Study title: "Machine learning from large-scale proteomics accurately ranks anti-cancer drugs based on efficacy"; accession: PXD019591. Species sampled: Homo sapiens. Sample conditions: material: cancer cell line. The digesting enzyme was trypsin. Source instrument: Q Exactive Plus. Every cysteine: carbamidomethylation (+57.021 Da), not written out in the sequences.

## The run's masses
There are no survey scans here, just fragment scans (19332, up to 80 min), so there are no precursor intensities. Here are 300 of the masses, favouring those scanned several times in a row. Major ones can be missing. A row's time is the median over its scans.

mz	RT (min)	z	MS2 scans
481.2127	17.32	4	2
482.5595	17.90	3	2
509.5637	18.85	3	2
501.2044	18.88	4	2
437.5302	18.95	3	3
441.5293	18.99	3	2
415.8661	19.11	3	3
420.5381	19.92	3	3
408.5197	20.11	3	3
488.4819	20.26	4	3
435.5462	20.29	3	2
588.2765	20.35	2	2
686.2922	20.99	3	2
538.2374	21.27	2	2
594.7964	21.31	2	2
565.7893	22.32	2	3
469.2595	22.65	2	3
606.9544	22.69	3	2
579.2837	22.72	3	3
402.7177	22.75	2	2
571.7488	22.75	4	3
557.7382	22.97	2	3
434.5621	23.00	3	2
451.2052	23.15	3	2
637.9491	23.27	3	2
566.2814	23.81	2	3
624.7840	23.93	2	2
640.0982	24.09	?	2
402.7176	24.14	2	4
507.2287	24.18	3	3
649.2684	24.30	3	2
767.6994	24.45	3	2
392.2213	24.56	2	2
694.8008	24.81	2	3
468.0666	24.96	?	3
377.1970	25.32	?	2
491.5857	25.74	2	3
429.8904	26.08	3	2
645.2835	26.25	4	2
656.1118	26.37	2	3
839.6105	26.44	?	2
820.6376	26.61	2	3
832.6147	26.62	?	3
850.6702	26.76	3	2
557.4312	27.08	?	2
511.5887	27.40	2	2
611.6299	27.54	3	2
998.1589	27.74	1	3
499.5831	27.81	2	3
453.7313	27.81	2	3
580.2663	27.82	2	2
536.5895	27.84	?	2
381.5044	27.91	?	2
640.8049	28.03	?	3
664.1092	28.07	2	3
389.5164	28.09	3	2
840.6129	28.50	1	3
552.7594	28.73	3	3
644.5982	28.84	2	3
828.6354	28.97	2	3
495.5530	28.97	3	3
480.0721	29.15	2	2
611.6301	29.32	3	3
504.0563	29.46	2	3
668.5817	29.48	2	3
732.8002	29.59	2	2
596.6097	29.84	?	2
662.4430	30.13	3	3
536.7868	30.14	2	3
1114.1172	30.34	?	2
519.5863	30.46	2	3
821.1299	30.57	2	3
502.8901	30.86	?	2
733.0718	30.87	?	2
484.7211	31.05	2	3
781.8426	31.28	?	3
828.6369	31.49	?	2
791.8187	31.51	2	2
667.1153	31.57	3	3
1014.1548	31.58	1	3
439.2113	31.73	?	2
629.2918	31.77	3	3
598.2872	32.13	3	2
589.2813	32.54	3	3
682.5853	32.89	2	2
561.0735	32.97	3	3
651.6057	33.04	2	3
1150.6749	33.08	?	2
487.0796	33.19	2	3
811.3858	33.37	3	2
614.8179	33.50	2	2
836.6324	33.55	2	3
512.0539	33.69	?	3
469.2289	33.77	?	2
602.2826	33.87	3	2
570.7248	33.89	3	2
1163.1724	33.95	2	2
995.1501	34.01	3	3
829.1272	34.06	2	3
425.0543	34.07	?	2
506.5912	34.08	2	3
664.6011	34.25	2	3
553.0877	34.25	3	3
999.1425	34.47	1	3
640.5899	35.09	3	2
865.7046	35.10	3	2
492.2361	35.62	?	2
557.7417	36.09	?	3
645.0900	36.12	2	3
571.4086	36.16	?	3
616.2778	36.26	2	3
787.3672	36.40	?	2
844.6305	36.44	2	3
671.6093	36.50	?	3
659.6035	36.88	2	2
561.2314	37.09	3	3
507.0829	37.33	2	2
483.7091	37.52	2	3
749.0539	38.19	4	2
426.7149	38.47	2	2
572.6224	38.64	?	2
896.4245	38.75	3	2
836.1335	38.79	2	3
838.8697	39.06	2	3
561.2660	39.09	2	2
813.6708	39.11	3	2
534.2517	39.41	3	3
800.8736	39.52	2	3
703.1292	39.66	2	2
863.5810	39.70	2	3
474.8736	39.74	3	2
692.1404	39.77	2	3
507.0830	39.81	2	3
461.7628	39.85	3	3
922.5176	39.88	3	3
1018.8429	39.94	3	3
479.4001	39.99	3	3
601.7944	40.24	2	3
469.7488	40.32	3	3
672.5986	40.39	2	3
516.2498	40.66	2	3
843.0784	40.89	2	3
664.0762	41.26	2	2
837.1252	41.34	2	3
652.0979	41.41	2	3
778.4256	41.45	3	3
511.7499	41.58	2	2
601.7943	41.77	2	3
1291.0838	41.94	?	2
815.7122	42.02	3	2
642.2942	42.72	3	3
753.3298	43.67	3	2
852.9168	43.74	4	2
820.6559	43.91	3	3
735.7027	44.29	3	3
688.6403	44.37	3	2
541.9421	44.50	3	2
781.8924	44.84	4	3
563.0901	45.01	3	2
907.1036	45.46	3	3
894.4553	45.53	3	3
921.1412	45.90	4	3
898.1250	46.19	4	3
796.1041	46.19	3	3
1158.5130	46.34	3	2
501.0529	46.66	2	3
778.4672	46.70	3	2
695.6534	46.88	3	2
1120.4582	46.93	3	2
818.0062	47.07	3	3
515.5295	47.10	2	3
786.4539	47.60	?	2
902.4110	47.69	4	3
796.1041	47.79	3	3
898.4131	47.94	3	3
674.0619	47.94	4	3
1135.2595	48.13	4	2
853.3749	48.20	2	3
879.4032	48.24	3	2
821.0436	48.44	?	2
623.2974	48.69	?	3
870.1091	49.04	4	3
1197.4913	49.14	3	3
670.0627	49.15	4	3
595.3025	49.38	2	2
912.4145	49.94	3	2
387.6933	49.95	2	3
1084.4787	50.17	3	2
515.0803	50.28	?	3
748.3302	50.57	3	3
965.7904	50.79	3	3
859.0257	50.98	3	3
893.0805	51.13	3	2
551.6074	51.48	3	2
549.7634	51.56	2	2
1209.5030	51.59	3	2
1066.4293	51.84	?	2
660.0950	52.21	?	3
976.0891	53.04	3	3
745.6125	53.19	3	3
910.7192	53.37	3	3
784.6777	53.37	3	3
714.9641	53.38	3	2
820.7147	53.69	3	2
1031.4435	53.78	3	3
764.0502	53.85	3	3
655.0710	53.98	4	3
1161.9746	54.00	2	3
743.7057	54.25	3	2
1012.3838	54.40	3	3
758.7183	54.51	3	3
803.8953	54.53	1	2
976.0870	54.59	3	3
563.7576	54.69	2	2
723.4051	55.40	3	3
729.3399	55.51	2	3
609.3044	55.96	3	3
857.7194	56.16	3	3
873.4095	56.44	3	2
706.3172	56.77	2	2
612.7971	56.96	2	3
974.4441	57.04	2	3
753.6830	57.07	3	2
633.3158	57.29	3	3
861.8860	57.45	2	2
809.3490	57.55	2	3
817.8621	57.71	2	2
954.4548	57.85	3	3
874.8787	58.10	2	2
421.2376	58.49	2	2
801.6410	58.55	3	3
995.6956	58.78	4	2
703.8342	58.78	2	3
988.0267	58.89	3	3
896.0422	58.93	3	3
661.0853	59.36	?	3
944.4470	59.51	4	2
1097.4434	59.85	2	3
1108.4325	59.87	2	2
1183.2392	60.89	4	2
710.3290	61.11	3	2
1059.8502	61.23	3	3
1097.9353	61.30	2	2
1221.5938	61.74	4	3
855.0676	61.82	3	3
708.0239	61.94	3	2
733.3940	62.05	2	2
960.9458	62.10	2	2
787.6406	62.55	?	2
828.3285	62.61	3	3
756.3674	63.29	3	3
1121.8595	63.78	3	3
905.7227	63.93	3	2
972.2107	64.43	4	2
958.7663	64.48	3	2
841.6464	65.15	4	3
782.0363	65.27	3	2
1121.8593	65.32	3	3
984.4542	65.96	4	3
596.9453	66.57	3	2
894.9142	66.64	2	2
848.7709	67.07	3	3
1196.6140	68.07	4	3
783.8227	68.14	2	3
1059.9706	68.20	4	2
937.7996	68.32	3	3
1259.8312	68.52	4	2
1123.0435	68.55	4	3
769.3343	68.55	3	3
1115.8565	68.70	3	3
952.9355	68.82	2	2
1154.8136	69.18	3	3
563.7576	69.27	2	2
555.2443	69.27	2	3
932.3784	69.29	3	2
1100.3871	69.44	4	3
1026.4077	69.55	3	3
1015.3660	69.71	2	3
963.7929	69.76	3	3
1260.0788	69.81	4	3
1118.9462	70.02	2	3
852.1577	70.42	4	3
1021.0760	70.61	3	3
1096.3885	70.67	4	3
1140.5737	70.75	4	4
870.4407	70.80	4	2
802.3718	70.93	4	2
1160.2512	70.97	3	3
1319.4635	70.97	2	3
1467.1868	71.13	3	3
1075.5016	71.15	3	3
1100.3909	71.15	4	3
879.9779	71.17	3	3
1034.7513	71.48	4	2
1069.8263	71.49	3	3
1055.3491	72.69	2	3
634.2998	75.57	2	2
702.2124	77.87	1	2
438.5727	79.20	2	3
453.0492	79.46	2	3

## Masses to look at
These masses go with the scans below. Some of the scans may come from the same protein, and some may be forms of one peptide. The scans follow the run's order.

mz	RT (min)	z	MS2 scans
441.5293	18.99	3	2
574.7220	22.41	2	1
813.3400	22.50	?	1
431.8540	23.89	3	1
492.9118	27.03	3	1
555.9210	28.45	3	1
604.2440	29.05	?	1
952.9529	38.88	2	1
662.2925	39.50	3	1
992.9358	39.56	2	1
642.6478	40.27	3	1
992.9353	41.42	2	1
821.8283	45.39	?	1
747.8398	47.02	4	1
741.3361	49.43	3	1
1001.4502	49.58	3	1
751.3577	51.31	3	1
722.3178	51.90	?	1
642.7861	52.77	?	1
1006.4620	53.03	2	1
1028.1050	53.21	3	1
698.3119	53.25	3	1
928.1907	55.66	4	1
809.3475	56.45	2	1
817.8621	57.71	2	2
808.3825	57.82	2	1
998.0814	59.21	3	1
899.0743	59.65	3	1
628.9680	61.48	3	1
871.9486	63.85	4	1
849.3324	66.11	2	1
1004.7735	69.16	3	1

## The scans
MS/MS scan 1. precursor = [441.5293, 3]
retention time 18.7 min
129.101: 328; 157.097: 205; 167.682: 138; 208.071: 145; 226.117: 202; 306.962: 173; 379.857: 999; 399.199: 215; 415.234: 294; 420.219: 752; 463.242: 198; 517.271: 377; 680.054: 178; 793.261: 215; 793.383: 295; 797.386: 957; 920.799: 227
Peak identities: b3²⁺ = 157.097
Best hit: KPSGDS[Phospho]QPSSPR (20%); alternatively KPSGDSQPS[Phospho]SPR (15%); alternatively KPS[Phospho]GDSQPSSPR (15%); alternatively KPSGDSQPSS[Phospho]PR (5%)
Localization is not certain.
From: Rho GTPase-activating protein 39 (ARHGAP39, Q9C0H5), if the peptide is right

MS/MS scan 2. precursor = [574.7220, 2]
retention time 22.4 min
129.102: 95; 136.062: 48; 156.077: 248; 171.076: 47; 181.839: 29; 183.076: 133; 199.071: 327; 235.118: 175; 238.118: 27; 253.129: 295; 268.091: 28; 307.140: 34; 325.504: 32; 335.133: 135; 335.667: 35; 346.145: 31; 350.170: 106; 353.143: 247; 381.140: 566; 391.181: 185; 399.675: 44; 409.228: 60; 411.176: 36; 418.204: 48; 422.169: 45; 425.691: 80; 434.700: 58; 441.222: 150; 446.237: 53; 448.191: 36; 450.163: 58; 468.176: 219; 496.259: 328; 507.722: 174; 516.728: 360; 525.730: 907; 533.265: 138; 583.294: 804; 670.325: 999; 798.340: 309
Peak identities: y1 = 156.077 | y2 = 253.129 | y3 = 409.228 | y4 = 496.259 | y5 = 583.294 | y6 = 670.325 | y6²⁺ = 335.667 | b2 = 183.076 | y2-H2O = 235.118 | y7-H2O²⁺ = 391.181 | y8-H3PO4²⁺ = 434.700 | b4-H3PO4 = 381.140 | b5-H3PO4 = 468.176 | b8-H3PO4 = 798.340 | b8-H3PO4²⁺ = 399.675 | parent-H3PO4²⁺ = 525.730 | internal SSSR = 418.204
Best hit: [Gln->pyro-Glu]-QAS[Phospho]ESSSRPH (98%)
From: Uridine-cytidine kinase 2 (UCK2, Q9BZX2)

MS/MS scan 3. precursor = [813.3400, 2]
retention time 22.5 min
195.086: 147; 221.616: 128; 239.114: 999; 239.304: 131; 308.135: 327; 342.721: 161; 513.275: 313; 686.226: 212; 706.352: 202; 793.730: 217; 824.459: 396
Peak identities: y4 = 513.275 | y7 = 824.459 | b2 = 239.114 | b3-H3PO4 = 308.135
Best hit: THS[Phospho]AGTS[Phospho]PTITHQK (75%); alternatively THSAGT[Phospho]S[Phospho]PTITHQK (5%)
Localization is not certain.
From: Insulin receptor substrate 1 (IRS1, P35568)

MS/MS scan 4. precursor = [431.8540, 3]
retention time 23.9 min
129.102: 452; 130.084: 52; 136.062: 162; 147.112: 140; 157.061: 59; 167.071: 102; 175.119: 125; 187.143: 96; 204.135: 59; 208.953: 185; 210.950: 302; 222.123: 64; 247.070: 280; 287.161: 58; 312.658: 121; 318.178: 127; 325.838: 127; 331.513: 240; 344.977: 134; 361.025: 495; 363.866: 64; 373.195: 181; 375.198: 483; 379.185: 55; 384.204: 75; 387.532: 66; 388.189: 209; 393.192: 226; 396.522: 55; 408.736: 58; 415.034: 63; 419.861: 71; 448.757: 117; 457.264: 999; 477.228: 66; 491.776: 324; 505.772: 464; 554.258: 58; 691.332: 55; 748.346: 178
Peak identities: y1 = 147.112 | y2 = 204.135 | y4 = 318.178 | y5 = 375.198 | b5 = 554.258 | y1-H2O = 129.102
Best hit: SDHTLTS[Phospho]PGGGGK (55%); alternatively SDHTLT[Phospho]SPGGGGK (35%)
Localization is not certain.
From: Nuclear receptor corepressor 2 (NCOR2, Q9Y618)

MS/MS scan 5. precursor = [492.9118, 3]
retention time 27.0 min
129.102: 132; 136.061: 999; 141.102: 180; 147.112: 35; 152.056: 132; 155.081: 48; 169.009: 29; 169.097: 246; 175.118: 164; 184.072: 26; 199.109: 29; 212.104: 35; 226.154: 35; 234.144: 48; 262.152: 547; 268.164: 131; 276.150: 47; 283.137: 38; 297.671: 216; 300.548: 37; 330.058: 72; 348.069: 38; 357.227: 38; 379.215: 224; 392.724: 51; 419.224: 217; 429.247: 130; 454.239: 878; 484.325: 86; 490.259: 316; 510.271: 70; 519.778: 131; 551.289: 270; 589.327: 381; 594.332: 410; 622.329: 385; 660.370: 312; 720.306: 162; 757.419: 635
Peak identities: y1 = 147.112 | y2 = 234.144 | y4 = 419.224 | y5 = 490.259 | y6 = 589.327 | y7 = 660.370 | y8 = 757.419 | y8²⁺ = 379.215 | b6 = 720.306 | y1-H2O = 129.102 | b4-H3PO4 = 454.239 | b5-H3PO4 = 551.289 | b5-H3PO4²⁺ = 276.150 | b6-H3PO4 = 622.329 | a3 = 357.227 | internal PA-CO = 141.102 | internal PA = 169.097 | internal PAV = 268.164
Best hit: REVS[Phospho]PAPAVAGQSK (99%)
From: Signal-induced proliferation-associated 1-like protein 3 (SIPA1L3, O60292)

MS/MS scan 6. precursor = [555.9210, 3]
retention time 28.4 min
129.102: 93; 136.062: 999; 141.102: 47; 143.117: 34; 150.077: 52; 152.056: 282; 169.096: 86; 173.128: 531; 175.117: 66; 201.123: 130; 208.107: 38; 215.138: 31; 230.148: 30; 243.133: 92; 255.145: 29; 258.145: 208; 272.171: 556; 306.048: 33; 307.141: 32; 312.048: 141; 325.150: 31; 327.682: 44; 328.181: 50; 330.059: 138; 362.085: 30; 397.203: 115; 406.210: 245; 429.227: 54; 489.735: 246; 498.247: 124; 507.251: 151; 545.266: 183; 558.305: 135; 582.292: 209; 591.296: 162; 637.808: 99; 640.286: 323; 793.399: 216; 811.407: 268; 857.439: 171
Peak identities: y1 = 175.117 | y2 = 272.171 | y5 = 545.266 | y8 = 857.439 | y8²⁺ = 429.227 | y12²⁺ = 640.286 | b3 = 258.145 | y2-NH3 = 255.145 | y6-H2O²⁺ = 328.181 | y10-H3PO4²⁺ = 507.251 | y12-H3PO4²⁺ = 591.296 | a3 = 230.148
Best hit: SGLEPASS[Phospho]PSKGSEPR (70%); alternatively SGLEPAS[Phospho]SPSKGSEPR (20%)
Localization is not certain.
From: Nuclear receptor corepressor 2 (NCOR2, Q9Y618)

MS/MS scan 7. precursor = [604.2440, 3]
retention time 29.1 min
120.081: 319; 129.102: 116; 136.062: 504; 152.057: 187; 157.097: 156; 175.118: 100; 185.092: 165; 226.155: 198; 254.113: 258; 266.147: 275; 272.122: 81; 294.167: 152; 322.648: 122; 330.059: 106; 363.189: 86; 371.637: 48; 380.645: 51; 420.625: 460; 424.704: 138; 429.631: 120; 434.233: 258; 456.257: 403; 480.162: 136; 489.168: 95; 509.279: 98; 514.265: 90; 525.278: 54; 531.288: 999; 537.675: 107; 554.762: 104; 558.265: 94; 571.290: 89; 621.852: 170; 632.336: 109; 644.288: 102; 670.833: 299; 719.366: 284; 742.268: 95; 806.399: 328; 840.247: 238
Peak identities: y1 = 175.118 | y4 = 434.233 | y5 = 531.288 | y5²⁺ = 266.147 | y6 = 632.336 | y7 = 719.366 | y8 = 806.399 | b2 = 294.167 | b6²⁺ = 429.631 | y5-NH3 = 514.265 | b3-H3PO4 = 363.189 | b6-H2O = 840.247 | b6-H3PO4²⁺ = 380.645 | b6-H2O²⁺ = 420.625 | b8-H2O²⁺ = 537.675 | internal PS-CO = 157.097 | internal PS = 185.092 | imm. F = 120.081
Best hit: RHS[Phospho]S[Phospho]ETFSSTPSATR (75%); alternatively RHS[Phospho]SET[Phospho]FSSTPSATR (20%); alternatively RHSS[Phospho]ET[Phospho]FSSTPSATR (5%)
Localization is not certain.
From: Insulin receptor substrate 1 (IRS1, P35568)

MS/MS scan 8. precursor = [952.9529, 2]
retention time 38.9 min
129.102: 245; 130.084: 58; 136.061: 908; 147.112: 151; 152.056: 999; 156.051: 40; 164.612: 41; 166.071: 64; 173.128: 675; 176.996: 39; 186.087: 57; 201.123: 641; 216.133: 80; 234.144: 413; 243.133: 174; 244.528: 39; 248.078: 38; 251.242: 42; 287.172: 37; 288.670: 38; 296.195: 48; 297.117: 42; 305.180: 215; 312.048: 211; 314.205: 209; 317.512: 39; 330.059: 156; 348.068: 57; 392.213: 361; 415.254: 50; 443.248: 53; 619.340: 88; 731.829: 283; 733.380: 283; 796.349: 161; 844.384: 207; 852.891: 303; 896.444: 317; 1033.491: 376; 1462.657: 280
Peak identities: y1 = 147.112 | y2 = 234.144 | y3 = 305.180 | y4 = 392.213 | y6 = 619.340 | y7 = 733.380 | y8 = 896.444 | y13 = 1462.657 | y13²⁺ = 731.829 | y14²⁺ = 796.349 | y15²⁺ = 852.891 | b2 = 201.123 | b3 = 314.205 | b4 = 443.248 | y1-H2O = 129.102 | y1-NH3 = 130.084 | y2-H2O = 216.133 | y3-H2O = 287.172 | y15-NH3²⁺ = 844.384 | b3-H2O = 296.195 | a2 = 173.128 | a4 = 415.254 | internal GQ = 186.087 | internal LE = 243.133
Best hit: SLLEGQEDHYNNLSASK (99%)
From: Keratin, type I cytoskeletal 19 (KRT19, P08727) (or a close relative)

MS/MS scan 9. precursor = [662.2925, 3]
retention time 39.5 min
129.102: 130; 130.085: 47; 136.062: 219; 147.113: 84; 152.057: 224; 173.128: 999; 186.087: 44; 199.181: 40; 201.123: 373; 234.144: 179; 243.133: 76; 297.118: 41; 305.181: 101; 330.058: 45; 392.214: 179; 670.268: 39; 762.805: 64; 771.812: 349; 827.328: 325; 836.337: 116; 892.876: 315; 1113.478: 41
Compared with scan 8, the neutral mass is about 79.96 Da heavier. Shared peaks include scan 8's b2, y1, y2, y3 and y4. Shifted by that mass, divided by the ion's charge: scan 8's y13²⁺ to 771.812, y14²⁺ to 836.337, y15²⁺ to 892.876.
Peak identities: y1 = 147.113 | y2 = 234.144 | y3 = 305.181 | y4 = 392.214 | y9 = 1113.478 | y13²⁺ = 771.812 | y14²⁺ = 836.337 | y15²⁺ = 892.876 | b2 = 201.123 | y1-H2O = 129.102 | y1-NH3 = 130.085 | y11-H2O²⁺ = 670.268 | y13-H2O²⁺ = 762.805 | y14-H2O²⁺ = 827.328 | a2 = 173.128 | internal GQ = 186.087 | internal LE = 243.133
Best hit: SLLEGQEDHY[Phospho]NNLSASK (98%)
From: Keratin, type I cytoskeletal 19 (KRT19, P08727) (or a close relative)

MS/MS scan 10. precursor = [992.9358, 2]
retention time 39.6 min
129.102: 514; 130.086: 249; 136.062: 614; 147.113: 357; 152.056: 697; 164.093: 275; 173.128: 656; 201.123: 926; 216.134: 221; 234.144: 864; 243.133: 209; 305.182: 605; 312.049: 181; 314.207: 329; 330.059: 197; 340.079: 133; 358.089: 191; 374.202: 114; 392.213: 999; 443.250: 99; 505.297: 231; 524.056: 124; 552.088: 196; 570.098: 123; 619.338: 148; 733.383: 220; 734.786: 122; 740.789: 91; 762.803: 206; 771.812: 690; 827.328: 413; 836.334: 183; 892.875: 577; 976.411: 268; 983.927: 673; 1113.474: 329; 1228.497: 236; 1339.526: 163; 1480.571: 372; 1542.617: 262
The same neutral mass as scan 9, at another charge and at about the same time. Recurring here: scan 9's y1, y2, y3, y4, y9, y13²⁺, y14²⁺ and y15²⁺.
Peak identities: y1 = 147.113 | y2 = 234.144 | y3 = 305.182 | y4 = 392.213 | y5 = 505.297 | y6 = 619.338 | y7 = 733.383 | y8 = 976.411 | y9 = 1113.474 | y10 = 1228.497 | y13 = 1542.617 | y13²⁺ = 771.812 | y14²⁺ = 836.334 | y15²⁺ = 892.875 | b2 = 201.123 | b3 = 314.207 | b4 = 443.250 | b12 = 1480.571 | b12²⁺ = 740.789 | y1-H2O = 129.102 | y1-NH3 = 130.086 | y2-H2O = 216.134 | y4-H2O = 374.202 | y11-H2O = 1339.526 | y12-NH3²⁺ = 734.786 | y13-H2O²⁺ = 762.803 | y14-H2O²⁺ = 827.328 | a2 = 173.128 | parent-H2O²⁺ = 983.927 | internal LE = 243.133
Best hit: SLLEGQEDHY[Phospho]NNLSASK (99%)
From: Keratin, type I cytoskeletal 19 (KRT19, P08727) (or a close relative)

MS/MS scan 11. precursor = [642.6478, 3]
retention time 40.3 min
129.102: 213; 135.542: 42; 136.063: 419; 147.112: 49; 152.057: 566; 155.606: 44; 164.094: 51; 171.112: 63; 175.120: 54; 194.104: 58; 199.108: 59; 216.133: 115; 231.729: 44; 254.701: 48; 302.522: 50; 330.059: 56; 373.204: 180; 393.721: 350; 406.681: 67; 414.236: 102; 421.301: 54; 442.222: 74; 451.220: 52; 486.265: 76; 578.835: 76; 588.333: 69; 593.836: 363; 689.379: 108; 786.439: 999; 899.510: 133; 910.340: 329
Peak identities: y1 = 147.112 | y3 = 373.204 | y5 = 588.333 | y6 = 689.379 | y7 = 786.439 | y7²⁺ = 393.721 | y8 = 899.510 | y1-H2O = 129.102 | b8-H2O = 910.340 | internal PT-CO = 171.112 | internal PT = 199.108 | internal SK = 216.133 | internal PTSK = 414.236
Best hit: T[Phospho]PLSQSM[Oxidation]SVLPTSKPEK (30%); alternatively TPLS[Phospho]QSM[Oxidation]SVLPTSKPEK (25%); alternatively TPLSQS[Phospho]M[Oxidation]SVLPTSKPEK (20%); alternatively TPLSQSM[Oxidation]S[Phospho]VLPTSKPEK (15%)
Localization is not certain.
From: Rab11 family-interacting protein 1 (RAB11FIP1, Q6WKZ4)

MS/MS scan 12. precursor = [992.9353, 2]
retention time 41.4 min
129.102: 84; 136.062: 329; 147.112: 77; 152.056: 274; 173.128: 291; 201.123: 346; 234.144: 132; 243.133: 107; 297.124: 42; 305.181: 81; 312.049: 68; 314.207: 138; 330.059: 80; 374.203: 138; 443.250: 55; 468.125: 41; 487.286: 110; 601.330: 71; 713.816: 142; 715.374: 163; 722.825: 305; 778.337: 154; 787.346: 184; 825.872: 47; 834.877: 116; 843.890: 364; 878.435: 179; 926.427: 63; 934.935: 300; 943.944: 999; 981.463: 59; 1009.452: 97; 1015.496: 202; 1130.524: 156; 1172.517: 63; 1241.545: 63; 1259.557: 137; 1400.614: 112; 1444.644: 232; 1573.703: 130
The same neutral mass as scan 9, at another charge, but 2 min later. A modification may sit on another residue here, which would move the fragments between the two sites. Shared peaks include scan 9's b2, y1, y2 and y3.
Peak identities: y1 = 147.112 | y2 = 234.144 | y3 = 305.181 | b2 = 201.123 | b3 = 314.207 | b4 = 443.250 | b9 = 1009.452 | b10 = 1172.517 | b12 = 1400.614 | y1-H2O = 129.102 | y4-H3PO4 = 374.203 | y5-H3PO4 = 487.286 | y6-H3PO4 = 601.330 | y7-H3PO4 = 715.374 | y8-H3PO4 = 878.435 | y9-H3PO4 = 1015.496 | y10-H3PO4 = 1130.524 | y11-H3PO4 = 1259.557 | y13-H3PO4 = 1444.644 | y13-H3PO4²⁺ = 722.825 | y14-H3PO4²⁺ = 787.346 | y15-H3PO4²⁺ = 843.890 | a2 = 173.128 | a9 = 981.463 | parent-H3PO4²⁺ = 943.944 | internal LE = 243.133
Best hit: SLLEGQEDHYNNLS[Phospho]ASK (99%)
From: Keratin, type I cytoskeletal 19 (KRT19, P08727) (or a close relative)

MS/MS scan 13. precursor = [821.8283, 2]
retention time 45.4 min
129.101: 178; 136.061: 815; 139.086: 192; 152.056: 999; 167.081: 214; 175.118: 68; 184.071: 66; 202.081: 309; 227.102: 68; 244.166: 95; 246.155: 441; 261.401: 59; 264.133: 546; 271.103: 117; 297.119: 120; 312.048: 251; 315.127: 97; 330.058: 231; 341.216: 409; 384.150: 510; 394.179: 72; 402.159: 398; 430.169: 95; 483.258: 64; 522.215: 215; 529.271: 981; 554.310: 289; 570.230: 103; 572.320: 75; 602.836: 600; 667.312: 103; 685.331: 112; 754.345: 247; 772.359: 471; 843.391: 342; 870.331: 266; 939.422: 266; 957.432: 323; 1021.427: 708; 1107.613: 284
Peak identities: y1 = 175.118 | y2 = 246.155 | y5 = 529.271 | y8 = 870.331 | b3 = 315.127 | b4 = 402.159 | y8-H3PO4 = 772.359 | y9-H3PO4 = 843.391 | y10-H3PO4 = 957.432 | b3-H2O = 297.119 | b4-H2O = 384.150 | b5-H2O = 570.230
Best hit: [Acetyl]-ASNSWNASSS[Phospho]PGEAR (75%); alternatively [Acetyl]-ASNSWNASS[Phospho]SPGEAR (20%)
Localization is not certain.
From: Transcriptional enhancer factor TEF-5 (TEAD3, Q99594)

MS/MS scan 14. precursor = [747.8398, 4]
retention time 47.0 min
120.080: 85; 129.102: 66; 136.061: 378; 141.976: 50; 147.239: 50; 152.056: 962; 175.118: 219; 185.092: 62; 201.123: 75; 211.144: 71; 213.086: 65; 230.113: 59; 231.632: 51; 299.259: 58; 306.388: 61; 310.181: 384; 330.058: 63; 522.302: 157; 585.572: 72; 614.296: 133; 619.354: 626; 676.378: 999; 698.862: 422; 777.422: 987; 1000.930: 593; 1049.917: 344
Peak identities: y1 = 175.118 | y4 = 522.302 | y5 = 619.354 | y5²⁺ = 310.181 | y6 = 676.378 | y7 = 777.422 | b2 = 211.144 | b18²⁺ = 1049.917 | b18-H3PO4²⁺ = 1000.930 | internal PS = 185.092 | internal PD = 213.086 | imm. F = 120.080
Best hit: LPDSSNKIEEDRCSNS[Phospho]ADITGPSFIR (30%); alternatively LPDS[Phospho]SNKIEEDRCSNSADITGPSFIR (20%); alternatively LPDSSNKIEEDRCS[Phospho]NSADITGPSFIR (20%); alternatively LPDSS[Phospho]NKIEEDRCSNSADITGPSFIR (15%)
Localization is not certain.
From: Rho GTPase-activating protein 29 (ARHGAP29, Q52LW3)

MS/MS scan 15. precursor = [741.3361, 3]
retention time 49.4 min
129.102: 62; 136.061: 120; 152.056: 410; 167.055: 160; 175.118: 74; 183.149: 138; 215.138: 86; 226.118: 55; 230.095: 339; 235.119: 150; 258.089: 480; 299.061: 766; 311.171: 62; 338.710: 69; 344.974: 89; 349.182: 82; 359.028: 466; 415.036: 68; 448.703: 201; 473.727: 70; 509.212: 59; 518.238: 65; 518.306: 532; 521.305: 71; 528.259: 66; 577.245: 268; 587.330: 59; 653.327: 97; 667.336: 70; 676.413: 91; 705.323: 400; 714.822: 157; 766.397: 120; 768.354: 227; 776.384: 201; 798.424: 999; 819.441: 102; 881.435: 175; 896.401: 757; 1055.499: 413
Peak identities: y1 = 175.118 | y4 = 518.306 | y7 = 896.401 | y7²⁺ = 448.703 | y9²⁺ = 577.245 | b7 = 667.336 | b8 = 766.397 | b9 = 881.435 | y5-H3PO4 = 587.330 | y7-H3PO4 = 798.424 | y9-H3PO4 = 1055.499 | y9-H3PO4²⁺ = 528.259 | a2 = 183.149 | internal PQ = 226.118 | internal PC-CO = 230.095 | internal PC = 258.089
Best hit: LPPQSSGVDTSPCPNS[Phospho]PVFR (90%)
From: Breast cancer anti-estrogen resistance protein 3 (BCAR3, O75815)

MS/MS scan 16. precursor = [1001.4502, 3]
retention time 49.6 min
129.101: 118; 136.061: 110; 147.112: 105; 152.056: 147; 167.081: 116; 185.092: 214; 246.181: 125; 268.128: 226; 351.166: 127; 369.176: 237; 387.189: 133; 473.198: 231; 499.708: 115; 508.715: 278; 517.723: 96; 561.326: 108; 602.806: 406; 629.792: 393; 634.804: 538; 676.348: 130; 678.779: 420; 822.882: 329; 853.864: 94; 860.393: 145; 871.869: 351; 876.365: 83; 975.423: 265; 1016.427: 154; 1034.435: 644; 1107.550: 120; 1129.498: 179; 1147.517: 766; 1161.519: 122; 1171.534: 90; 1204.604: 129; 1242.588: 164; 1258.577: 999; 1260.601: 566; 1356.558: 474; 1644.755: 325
Peak identities: y1 = 147.112 | y2 = 246.181 | y5 = 561.326 | y6 = 676.348 | y12 = 1356.558 | y12²⁺ = 678.779 | y16²⁺ = 871.869 | b9 = 876.365 | b11 = 1034.435 | b11²⁺ = 517.723 | b12 = 1147.517 | b13 = 1260.601 | y1-H2O = 129.101 | y7-H2O²⁺ = 387.189 | y8-H3PO4 = 860.393 | y9-H3PO4 = 975.423 | y11-H3PO4 = 1161.519 | y12-H3PO4 = 1258.577 | y12-H3PO4²⁺ = 629.792 | y16-H3PO4 = 1644.755 | y16-H3PO4²⁺ = 822.882 | b10-H2O²⁺ = 473.198 | b11-H2O = 1016.427 | b11-H2O²⁺ = 508.715 | b12-H2O = 1129.498 | b13-H2O = 1242.588 | internal PS-H2O = 167.081 | internal PS = 185.092
Best hit: NKDSGSDTASAIIPSTTPSVDS[Phospho]DDESVVK (90%)
From: Rab11 family-interacting protein 1 (RAB11FIP1, Q6WKZ4)

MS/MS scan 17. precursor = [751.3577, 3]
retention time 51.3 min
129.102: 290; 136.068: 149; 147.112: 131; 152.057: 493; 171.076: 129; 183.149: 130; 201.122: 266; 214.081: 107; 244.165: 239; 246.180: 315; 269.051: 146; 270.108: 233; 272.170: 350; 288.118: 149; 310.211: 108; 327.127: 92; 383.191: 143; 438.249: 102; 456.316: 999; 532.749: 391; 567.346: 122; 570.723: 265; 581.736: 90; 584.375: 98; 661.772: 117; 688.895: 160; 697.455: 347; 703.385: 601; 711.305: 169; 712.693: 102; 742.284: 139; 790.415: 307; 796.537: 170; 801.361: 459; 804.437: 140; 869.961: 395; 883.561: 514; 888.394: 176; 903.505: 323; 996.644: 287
Peak identities: y1 = 147.112 | y2 = 246.180 | y4 = 456.316 | y5 = 584.375 | y6 = 697.455 | y7 = 796.537 | y8 = 883.561 | y9 = 996.644 | y12²⁺ = 688.895 | y15²⁺ = 804.437 | y16²⁺ = 869.961 | b2 = 269.051 | y1-H2O = 129.102 | y5-NH3 = 567.346 | b2-H3PO4 = 171.076 | internal PIV = 310.211
Best hit: S[Phospho]TSSAMSGSHQDLSVIQPIVK (45%); alternatively ST[Phospho]SSAMSGSHQDLSVIQPIVK (45%); alternatively STS[Phospho]SAMSGSHQDLSVIQPIVK (5%)
Localization is not certain.
From: Rab-3A-interacting protein (RAB3IP, Q96QF0)

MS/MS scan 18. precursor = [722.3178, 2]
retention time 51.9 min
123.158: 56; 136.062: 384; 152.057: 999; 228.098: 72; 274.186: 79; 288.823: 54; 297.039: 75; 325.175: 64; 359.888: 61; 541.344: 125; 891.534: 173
Peak identities: y2 = 274.186 | y5 = 541.344 | y9-H3PO4 = 891.534 | b3-H3PO4 = 228.098
Best hit: TGS[Phospho]EPALS[Phospho]PAVVR (70%); alternatively T[Phospho]GSEPALS[Phospho]PAVVR (20%)
Localization is not certain.
From: Breast cancer anti-estrogen resistance protein 3 (BCAR3, O75815)

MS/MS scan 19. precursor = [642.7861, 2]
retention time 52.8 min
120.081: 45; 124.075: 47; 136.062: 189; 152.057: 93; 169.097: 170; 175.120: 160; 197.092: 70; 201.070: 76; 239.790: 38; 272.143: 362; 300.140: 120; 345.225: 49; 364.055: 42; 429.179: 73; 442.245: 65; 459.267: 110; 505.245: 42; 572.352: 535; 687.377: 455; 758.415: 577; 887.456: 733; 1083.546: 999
Peak identities: y1 = 175.120 | y3 = 345.225 | y4 = 459.267 | y5 = 572.352 | y6 = 687.377 | y7 = 758.415 | y8 = 887.456 | y4-NH3 = 442.245 | b2-H3PO4 = 201.070 | b3-H3PO4 = 300.140 | b4-H3PO4 = 429.179
Best hit: MS[Phospho]VEADINGLR (99%)
From: Keratin, type I cytoskeletal 19 (KRT19, P08727) (or a close relative)

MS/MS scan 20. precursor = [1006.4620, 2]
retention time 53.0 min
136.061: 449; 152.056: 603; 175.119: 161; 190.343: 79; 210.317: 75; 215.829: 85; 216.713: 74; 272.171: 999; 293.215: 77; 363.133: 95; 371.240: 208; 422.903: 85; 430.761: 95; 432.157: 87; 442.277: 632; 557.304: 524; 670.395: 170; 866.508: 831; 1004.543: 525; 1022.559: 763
Peak identities: y1 = 175.119 | y2 = 272.171 | y3 = 371.240 | y4 = 442.277 | y5 = 557.304 | y8 = 866.508 | b4 = 363.133 | y10-H3PO4 = 1022.559 | b5-H2O = 432.157
Best hit: AGM[Oxidation]SSNQSISS[Phospho]PVLDAVPR (85%); alternatively AGM[Oxidation]SSNQSIS[Phospho]SPVLDAVPR (10%)
Localization is not certain.
From: Serine/arginine repetitive matrix protein 2 (SRRM2, Q9UQ35)

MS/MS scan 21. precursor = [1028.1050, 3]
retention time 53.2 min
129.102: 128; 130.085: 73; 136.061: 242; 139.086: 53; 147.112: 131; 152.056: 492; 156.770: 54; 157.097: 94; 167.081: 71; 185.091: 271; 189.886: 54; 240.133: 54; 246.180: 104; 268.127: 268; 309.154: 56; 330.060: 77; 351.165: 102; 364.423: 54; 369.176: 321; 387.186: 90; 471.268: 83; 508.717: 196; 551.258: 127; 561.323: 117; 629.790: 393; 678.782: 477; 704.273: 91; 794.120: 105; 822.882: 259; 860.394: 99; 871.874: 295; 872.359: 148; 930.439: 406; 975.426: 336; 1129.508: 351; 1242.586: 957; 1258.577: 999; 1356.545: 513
Peak identities: y1 = 147.112 | y2 = 246.180 | y5 = 561.323 | y12 = 1356.545 | y12²⁺ = 678.782 | y16²⁺ = 871.874 | b7 = 704.273 | y1-H2O = 129.102 | y1-NH3 = 130.085 | y7-H2O²⁺ = 387.186 | y8-H3PO4 = 860.394 | y9-H3PO4 = 975.426 | y12-H3PO4 = 1258.577 | y12-H3PO4²⁺ = 629.790 | y16-H3PO4²⁺ = 822.882 | b11-H3PO4²⁺ = 508.717 | b12-H3PO4 = 1129.508 | b13-H3PO4 = 1242.586 | internal PS-CO = 157.097 | internal PS-H2O = 167.081 | internal PS = 185.091
Best hit: NKDSGSDTAS[Phospho]AIIPSTTPSVDS[Phospho]DDESVVK (25%); alternatively NKDSGSDT[Phospho]ASAIIPSTTPSVDS[Phospho]DDESVVK (20%); alternatively NKDSGS[Phospho]DTASAIIPSTTPSVDS[Phospho]DDESVVK (15%); alternatively NKDS[Phospho]GSDTASAIIPSTTPSVDS[Phospho]DDESVVK (15%)
Localization is not certain.
From: Rab11 family-interacting protein 1 (RAB11FIP1, Q6WKZ4), if the peptide is right

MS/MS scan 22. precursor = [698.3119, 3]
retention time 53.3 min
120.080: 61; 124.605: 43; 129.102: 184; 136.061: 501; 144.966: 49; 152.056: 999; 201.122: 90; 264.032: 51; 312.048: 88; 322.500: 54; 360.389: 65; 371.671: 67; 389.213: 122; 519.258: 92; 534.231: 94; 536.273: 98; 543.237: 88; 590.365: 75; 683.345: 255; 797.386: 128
Peak identities: y3 = 389.213 | y4 = 536.273 | y5 = 683.345 | y6 = 797.386 | b2²⁺ = 129.102 | y4-NH3 = 519.258 | b7-H3PO4²⁺ = 371.671 | b10-H3PO4²⁺ = 543.237 | imm. F = 120.080
Best hit: KKDAS[Phospho]DDLDDLNFFNQK (90%)
From: Eukaryotic translation initiation factor 2 subunit 2 (EIF2S2, P20042)

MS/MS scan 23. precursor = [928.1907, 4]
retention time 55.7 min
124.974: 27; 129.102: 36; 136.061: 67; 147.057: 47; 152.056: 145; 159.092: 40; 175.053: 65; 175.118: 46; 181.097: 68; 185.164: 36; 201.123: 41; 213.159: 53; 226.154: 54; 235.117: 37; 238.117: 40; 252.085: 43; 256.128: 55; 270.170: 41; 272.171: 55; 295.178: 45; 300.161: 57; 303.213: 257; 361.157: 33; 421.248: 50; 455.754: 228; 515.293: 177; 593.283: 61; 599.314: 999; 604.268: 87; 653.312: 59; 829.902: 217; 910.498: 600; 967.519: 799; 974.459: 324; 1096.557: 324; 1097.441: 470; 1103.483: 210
Peak identities: y1 = 175.118 | y2 = 272.171 | y5 = 599.314 | y5²⁺ = 300.161 | y8 = 910.498 | y8²⁺ = 455.754 | y9 = 967.519 | y10 = 1096.557 | b3 = 361.157 | internal VL-CO = 185.164 | internal VL = 213.159 | internal PK = 226.154 | internal GPT-H2O = 238.117 | internal GPT = 256.128
Best hit: SCLS[Phospho]PKPPQGQEQQGQEDEVVLVEGPTLPETPR (55%); alternatively S[Phospho]CLSPKPPQGQEQQGQEDEVVLVEGPTLPETPR (5%)
Localization is not certain.
From: NFATC2-interacting protein (NFATC2IP, Q8NCF5), if the peptide is right

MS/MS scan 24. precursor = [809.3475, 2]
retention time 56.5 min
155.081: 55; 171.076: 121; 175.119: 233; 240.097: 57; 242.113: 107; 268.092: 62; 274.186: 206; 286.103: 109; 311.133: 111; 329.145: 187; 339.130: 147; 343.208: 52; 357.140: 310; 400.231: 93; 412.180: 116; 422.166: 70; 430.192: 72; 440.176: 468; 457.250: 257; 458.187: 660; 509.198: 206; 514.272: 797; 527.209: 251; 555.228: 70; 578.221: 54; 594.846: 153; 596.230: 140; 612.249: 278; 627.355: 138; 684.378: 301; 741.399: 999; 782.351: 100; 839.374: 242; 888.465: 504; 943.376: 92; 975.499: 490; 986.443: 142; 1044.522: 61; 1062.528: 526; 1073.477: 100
Peak identities: y1 = 175.119 | y2 = 274.186 | y5 = 555.228 | y6 = 612.249 | y8 = 782.351 | y9 = 839.374 | y10 = 986.443 | y11 = 1073.477 | b3 = 286.103 | b4 = 357.140 | b5 = 458.187 | y3-H3PO4 = 343.208 | y4-H3PO4 = 400.231 | y5-H3PO4 = 457.250 | y6-H3PO4 = 514.272 | y7-H3PO4 = 627.355 | y8-H3PO4 = 684.378 | y9-H3PO4 = 741.399 | y10-H3PO4 = 888.465 | y11-H3PO4 = 975.499 | y12-H3PO4 = 1062.528 | b3-H2O = 268.092 | b4-H2O = 339.130 | b5-H2O = 440.176 | b6-H2O = 527.209 | a2 = 171.076 | a4 = 329.145 | a5 = 430.192
Best hit: [Gln->pyro-Glu]-QSSATSSFGGLGGGS[Phospho]VR (99%)
From: Keratin, type I cytoskeletal 19 (KRT19, P08727) (or a close relative)

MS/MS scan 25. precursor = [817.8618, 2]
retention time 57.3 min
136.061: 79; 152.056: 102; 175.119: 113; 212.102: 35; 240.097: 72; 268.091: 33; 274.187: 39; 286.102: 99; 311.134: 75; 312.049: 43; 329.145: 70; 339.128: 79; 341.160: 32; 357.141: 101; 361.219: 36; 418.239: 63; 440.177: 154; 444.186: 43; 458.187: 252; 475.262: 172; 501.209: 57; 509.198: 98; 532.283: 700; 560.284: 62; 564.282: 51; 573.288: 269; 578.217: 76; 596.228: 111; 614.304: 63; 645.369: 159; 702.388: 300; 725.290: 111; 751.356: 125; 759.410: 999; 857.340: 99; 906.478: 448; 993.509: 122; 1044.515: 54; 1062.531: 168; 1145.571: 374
Peak identities: y1 = 175.119 | y2 = 274.187 | y3 = 361.219 | y4 = 418.239 | y5 = 475.262 | y6 = 532.283 | y7 = 645.369 | y8 = 702.388 | y9 = 759.410 | y10 = 906.478 | y11 = 993.509 | y12-H3PO4 = 1062.531 | b3-NH3 = 286.102 | b4-NH3 = 357.141 | b5-NH3 = 458.187
Best hit: QSSATS[Phospho]SFGGLGGGSVR (95%)
From: Keratin, type I cytoskeletal 19 (KRT19, P08727) (or a close relative)

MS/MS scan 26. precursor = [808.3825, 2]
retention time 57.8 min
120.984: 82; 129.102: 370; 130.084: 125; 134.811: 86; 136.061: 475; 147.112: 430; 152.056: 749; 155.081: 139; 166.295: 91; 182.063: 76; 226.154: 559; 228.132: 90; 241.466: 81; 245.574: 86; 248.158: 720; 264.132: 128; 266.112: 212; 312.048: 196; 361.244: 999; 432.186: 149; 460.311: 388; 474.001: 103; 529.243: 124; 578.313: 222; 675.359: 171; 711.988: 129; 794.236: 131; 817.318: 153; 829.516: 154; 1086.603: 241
Peak identities: y1 = 147.112 | y2 = 248.158 | y3 = 361.244 | y4 = 460.311 | y7 = 829.516 | y9 = 1086.603 | b3 = 266.112 | y1-H2O = 129.102 | y1-NH3 = 130.084 | y10-H3PO4²⁺ = 578.313 | y12-H3PO4²⁺ = 675.359 | b5-H3PO4 = 432.186 | b6-H3PO4 = 529.243 | b8-H3PO4 = 817.318 | internal GP = 155.081
Best hit: [Gln->pyro-Glu]-QGPPS[Phospho]PCQQLVLTK (99%)
From: Rho GTPase-activating protein 39 (ARHGAP39, Q9C0H5)

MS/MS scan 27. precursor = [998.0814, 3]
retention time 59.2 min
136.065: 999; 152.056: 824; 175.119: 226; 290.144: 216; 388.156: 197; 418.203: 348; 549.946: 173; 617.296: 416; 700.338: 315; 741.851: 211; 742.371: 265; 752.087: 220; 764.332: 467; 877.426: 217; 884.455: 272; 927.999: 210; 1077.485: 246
Peak identities: y1 = 175.119 | y2 = 290.144 | y3 = 418.203 | y5 = 617.296 | y6 = 764.332 | y9 = 1077.485 | y6-CH4SO = 700.338 | y8-CH4SO = 884.455
Best hit: QEPLGS[Phospho]DSEGVNCLAYDEAIM[Oxidation]AQQDR (35%); alternatively QEPLGSDS[Phospho]EGVNCLAYDEAIM[Oxidation]AQQDR (35%); alternatively QEPLGSDSEGVNCLAY[Phospho]DEAIM[Oxidation]AQQDR (15%)
Localization is not certain.
From: Ubiquitin thioesterase OTUB1 (OTUB1, Q96FW1)

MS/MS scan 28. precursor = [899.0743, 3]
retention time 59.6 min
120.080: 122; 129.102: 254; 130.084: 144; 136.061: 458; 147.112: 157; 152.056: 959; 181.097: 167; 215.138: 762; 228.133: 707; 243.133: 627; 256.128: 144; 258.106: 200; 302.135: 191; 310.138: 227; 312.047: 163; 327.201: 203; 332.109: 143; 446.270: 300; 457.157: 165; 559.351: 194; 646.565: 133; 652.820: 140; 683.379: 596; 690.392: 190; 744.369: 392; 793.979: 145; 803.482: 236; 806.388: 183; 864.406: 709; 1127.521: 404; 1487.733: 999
Peak identities: y1 = 147.112 | y4 = 446.270 | y5 = 559.351 | y6 = 690.392 | y7 = 803.482 | y13 = 1487.733 | y13²⁺ = 744.369 | b2 = 243.133 | y1-H2O = 129.102 | y1-NH3 = 130.084 | a2 = 215.138 | internal SDV = 302.135 | internal ESD = 332.109 | internal PEDD = 457.157
Best hit: IESDVQEPT[Phospho]EPEDDLDIMLGNKK (45%); alternatively IES[Phospho]DVQEPTEPEDDLDIMLGNKK (45%)
Localization is not certain.
From: Eukaryotic translation initiation factor 2 subunit 2 (EIF2S2, P20042)

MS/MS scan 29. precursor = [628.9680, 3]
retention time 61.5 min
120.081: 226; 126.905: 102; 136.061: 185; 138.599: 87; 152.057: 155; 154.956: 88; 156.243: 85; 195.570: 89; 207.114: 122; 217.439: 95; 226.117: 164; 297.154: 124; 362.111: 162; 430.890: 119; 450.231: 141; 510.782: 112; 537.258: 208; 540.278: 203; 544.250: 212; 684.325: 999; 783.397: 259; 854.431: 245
Peak identities: y4 = 450.231 | y5 = 537.258 | y6 = 684.325 | y7 = 783.397 | y8 = 854.431 | y10²⁺ = 540.278 | a2 = 207.114 | internal PQ = 226.117 | internal PQA = 297.154 | internal PPS[Phospho] = 362.111 | imm. F = 120.081
Best hit: FSPPS[Phospho]PLPQAVFSTSSR (50%); alternatively FS[Phospho]PPSPLPQAVFSTSSR (40%)
Localization is not certain.
From: Transcriptional enhancer factor TEF-5 (TEAD3, Q99594)

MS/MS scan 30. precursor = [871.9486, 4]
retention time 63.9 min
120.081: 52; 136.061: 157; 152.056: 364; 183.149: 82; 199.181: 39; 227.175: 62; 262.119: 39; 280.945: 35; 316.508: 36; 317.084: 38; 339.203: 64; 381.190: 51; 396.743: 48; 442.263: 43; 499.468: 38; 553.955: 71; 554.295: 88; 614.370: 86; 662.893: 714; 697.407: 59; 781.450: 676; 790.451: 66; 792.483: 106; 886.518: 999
Peak identities: y7 = 792.483 | y7²⁺ = 396.743 | y11²⁺ = 614.370 | y12²⁺ = 662.893 | y12³⁺ = 442.263 | y15³⁺ = 553.955 | b2 = 227.175 | y13-H3PO4²⁺ = 697.407 | y15-H3PO4²⁺ = 781.450 | y17-H3PO4²⁺ = 886.518 | a2 = 199.181 | internal PLQ = 339.203 | internal PQQSL = 554.295
Best hit: ILEGPQQSLSGS[Phospho]PLQPIPAS[Phospho]PPPQIPPGLRPR (35%); alternatively ILEGPQQS[Phospho]LSGSPLQPIPAS[Phospho]PPPQIPPGLRPR (10%); alternatively ILEGPQQSLS[Phospho]GSPLQPIPAS[Phospho]PPPQIPPGLRPR (10%)
Localization is not certain.
From: DNA-directed RNA polymerase I subunit RPA34 (POLR1G, O15446), if the peptide is right

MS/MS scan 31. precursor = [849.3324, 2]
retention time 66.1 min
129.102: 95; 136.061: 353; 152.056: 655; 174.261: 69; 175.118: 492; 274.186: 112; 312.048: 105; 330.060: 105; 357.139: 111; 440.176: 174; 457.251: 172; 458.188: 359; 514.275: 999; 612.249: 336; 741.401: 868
Peak identities: y1 = 175.118 | y2 = 274.186 | y6 = 612.249 | b4 = 357.139 | y5-H3PO4 = 457.251 | y6-H3PO4 = 514.275 | y9-H3PO4 = 741.401 | b5-H3PO4 = 440.176
Best hit: [Gln->pyro-Glu]-QSSAT[Phospho]SSFGGLGGGS[Phospho]VR (35%); alternatively [Gln->pyro-Glu]-QSSATSS[Phospho]FGGLGGGS[Phospho]VR (25%); alternatively [Gln->pyro-Glu]-QSSATS[Phospho]SFGGLGGGS[Phospho]VR (20%)
Localization is not certain.
From: Keratin, type I cytoskeletal 19 (KRT19, P08727) (or a close relative)

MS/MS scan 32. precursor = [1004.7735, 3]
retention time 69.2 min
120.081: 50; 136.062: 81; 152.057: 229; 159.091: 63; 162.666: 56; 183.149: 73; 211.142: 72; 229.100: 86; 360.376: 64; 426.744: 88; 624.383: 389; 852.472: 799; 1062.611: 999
Peak identities: y6 = 624.383 | y8 = 852.472 | y8²⁺ = 426.744 | y10 = 1062.611 | internal LP-CO = 183.149 | internal LP = 211.142 | internal PM = 229.100 | imm. W = 159.091
Best hit: SSWDSQQDGSGY[Phospho]ESDGALPLPMPGPVVR (10%); alternatively SS[Phospho]WDSQQDGSGYESDGALPLPMPGPVVR (10%); alternatively SSWDS[Phospho]QQDGSGYESDGALPLPMPGPVVR (10%); alternatively SSWDSQQDGSGYES[Phospho]DGALPLPMPGPVVR (10%)
Localization is not certain.
From: Rho GTPase-activating protein 39 (ARHGAP39, Q9C0H5), if the peptide is right

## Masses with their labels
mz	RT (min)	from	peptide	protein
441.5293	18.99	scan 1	KPSGDS[Phospho]QPSSPR (only a guess)	ARHGAP39, if the peptide is right
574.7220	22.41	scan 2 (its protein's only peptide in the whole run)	[Gln->pyro-Glu]-QAS[Phospho]ESSSRPH	UCK2 (rests on one peptide)
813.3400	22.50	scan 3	THS[Phospho]AGTS[Phospho]PTITHQK (site uncertain)	IRS1
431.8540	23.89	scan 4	SDHTLTS[Phospho]PGGGGK (site uncertain)	NCOR2
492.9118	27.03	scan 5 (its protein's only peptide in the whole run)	REVS[Phospho]PAPAVAGQSK	SIPA1L3 (rests on one peptide)
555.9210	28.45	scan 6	SGLEPASS[Phospho]PSKGSEPR (site uncertain)	NCOR2
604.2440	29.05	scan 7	RHS[Phospho]S[Phospho]ETFSSTPSATR (site uncertain)	IRS1
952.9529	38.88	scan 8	SLLEGQEDHYNNLSASK	KRT19 (or a close relative)
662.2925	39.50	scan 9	SLLEGQEDHY[Phospho]NNLSASK	KRT19 (or a close relative)
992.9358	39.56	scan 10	SLLEGQEDHY[Phospho]NNLSASK	KRT19 (or a close relative)
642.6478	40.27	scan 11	T[Phospho]PLSQSM[Oxidation]SVLPTSKPEK (site uncertain)	RAB11FIP1
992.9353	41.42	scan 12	SLLEGQEDHYNNLS[Phospho]ASK	KRT19 (or a close relative)
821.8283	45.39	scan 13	[Acetyl]-ASNSWNASSS[Phospho]PGEAR (site uncertain)	TEAD3
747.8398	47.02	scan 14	LPDSSNKIEEDRCSNS[Phospho]ADITGPSFIR (site uncertain)	ARHGAP29
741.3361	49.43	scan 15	LPPQSSGVDTSPCPNS[Phospho]PVFR	BCAR3
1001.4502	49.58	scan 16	NKDSGSDTASAIIPSTTPSVDS[Phospho]DDESVVK	RAB11FIP1
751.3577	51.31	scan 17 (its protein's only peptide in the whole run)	S[Phospho]TSSAMSGSHQDLSVIQPIVK (site uncertain)	RAB3IP (rests on one peptide)
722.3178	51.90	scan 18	TGS[Phospho]EPALS[Phospho]PAVVR (site uncertain)	BCAR3
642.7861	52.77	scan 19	MS[Phospho]VEADINGLR	KRT19 (or a close relative)
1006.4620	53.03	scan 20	AGM[Oxidation]SSNQSISS[Phospho]PVLDAVPR (site uncertain)	SRRM2
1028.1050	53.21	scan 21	NKDSGSDTAS[Phospho]AIIPSTTPSVDS[Phospho]DDESVVK (only a guess)	RAB11FIP1, if the peptide is right
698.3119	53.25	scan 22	KKDAS[Phospho]DDLDDLNFFNQK	EIF2S2
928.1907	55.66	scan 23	SCLS[Phospho]PKPPQGQEQQGQEDEVVLVEGPTLPETPR (uncertain)	NFATC2IP, if the peptide is right
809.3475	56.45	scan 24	[Gln->pyro-Glu]-QSSATSSFGGLGGGS[Phospho]VR	KRT19 (or a close relative)
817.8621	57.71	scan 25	QSSATS[Phospho]SFGGLGGGSVR	KRT19 (or a close relative)
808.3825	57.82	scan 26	[Gln->pyro-Glu]-QGPPS[Phospho]PCQQLVLTK	ARHGAP39
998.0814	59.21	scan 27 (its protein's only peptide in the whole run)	QEPLGS[Phospho]DSEGVNCLAYDEAIM[Oxidation]AQQDR (site uncertain)	OTUB1 (rests on one peptide)
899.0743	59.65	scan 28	IESDVQEPT[Phospho]EPEDDLDIMLGNKK (site uncertain)	EIF2S2
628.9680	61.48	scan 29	FSPPS[Phospho]PLPQAVFSTSSR (site uncertain)	TEAD3
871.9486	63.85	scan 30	ILEGPQQSLSGS[Phospho]PLQPIPAS[Phospho]PPPQIPPGLRPR (only a guess)	POLR1G, if the peptide is right
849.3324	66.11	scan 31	[Gln->pyro-Glu]-QSSAT[Phospho]SSFGGLGGGS[Phospho]VR (site uncertain)	KRT19 (or a close relative)
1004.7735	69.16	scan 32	SSWDSQQDGSGY[Phospho]ESDGALPLPMPGPVVR (only a guess)	ARHGAP39, if the peptide is right

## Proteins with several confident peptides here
- Scans 3 and 7: 2 peptides of Insulin receptor substrate 1 (IRS1, P35568). These scans cover residues 525-538 and 1098-1112 of its 1242 residues.
- Scans 4 and 6: 2 peptides of Nuclear receptor corepressor 2 (NCOR2, Q9Y618). These scans cover residues 1964-1979 and 2387-2399 of its 2514 residues.
- Scans 8, 9, 10, 12, 19, 24, 25 and 31: 3 peptides of Keratin, type I cytoskeletal 19 (KRT19, P08727). These scans cover residues 8-24, 177-187 and 382-398 of its 400 residues. 1 of the peptides could also come from a close relative.
- Scans 11 and 16: 2 peptides of Rab11 family-interacting protein 1 (RAB11FIP1, Q6WKZ4). These scans cover residues 181-209 and 229-245 of its 1283 residues. Scan 21 may belong here too.
- Scans 13 and 29: 2 peptides of Transcriptional enhancer factor TEF-5 (TEAD3, Q99594). These scans cover residues 2-16 and 144-160 of its 435 residues.
- Scans 15 and 18: 2 peptides of Breast cancer anti-estrogen resistance protein 3 (BCAR3, O75815). These scans cover residues 348-380 of its 825 residues.
- Scans 22 and 28: 2 peptides of Eukaryotic translation initiation factor 2 subunit 2 (EIF2S2, P20042). These scans cover residues 63-79 and 103-125 of its 333 residues.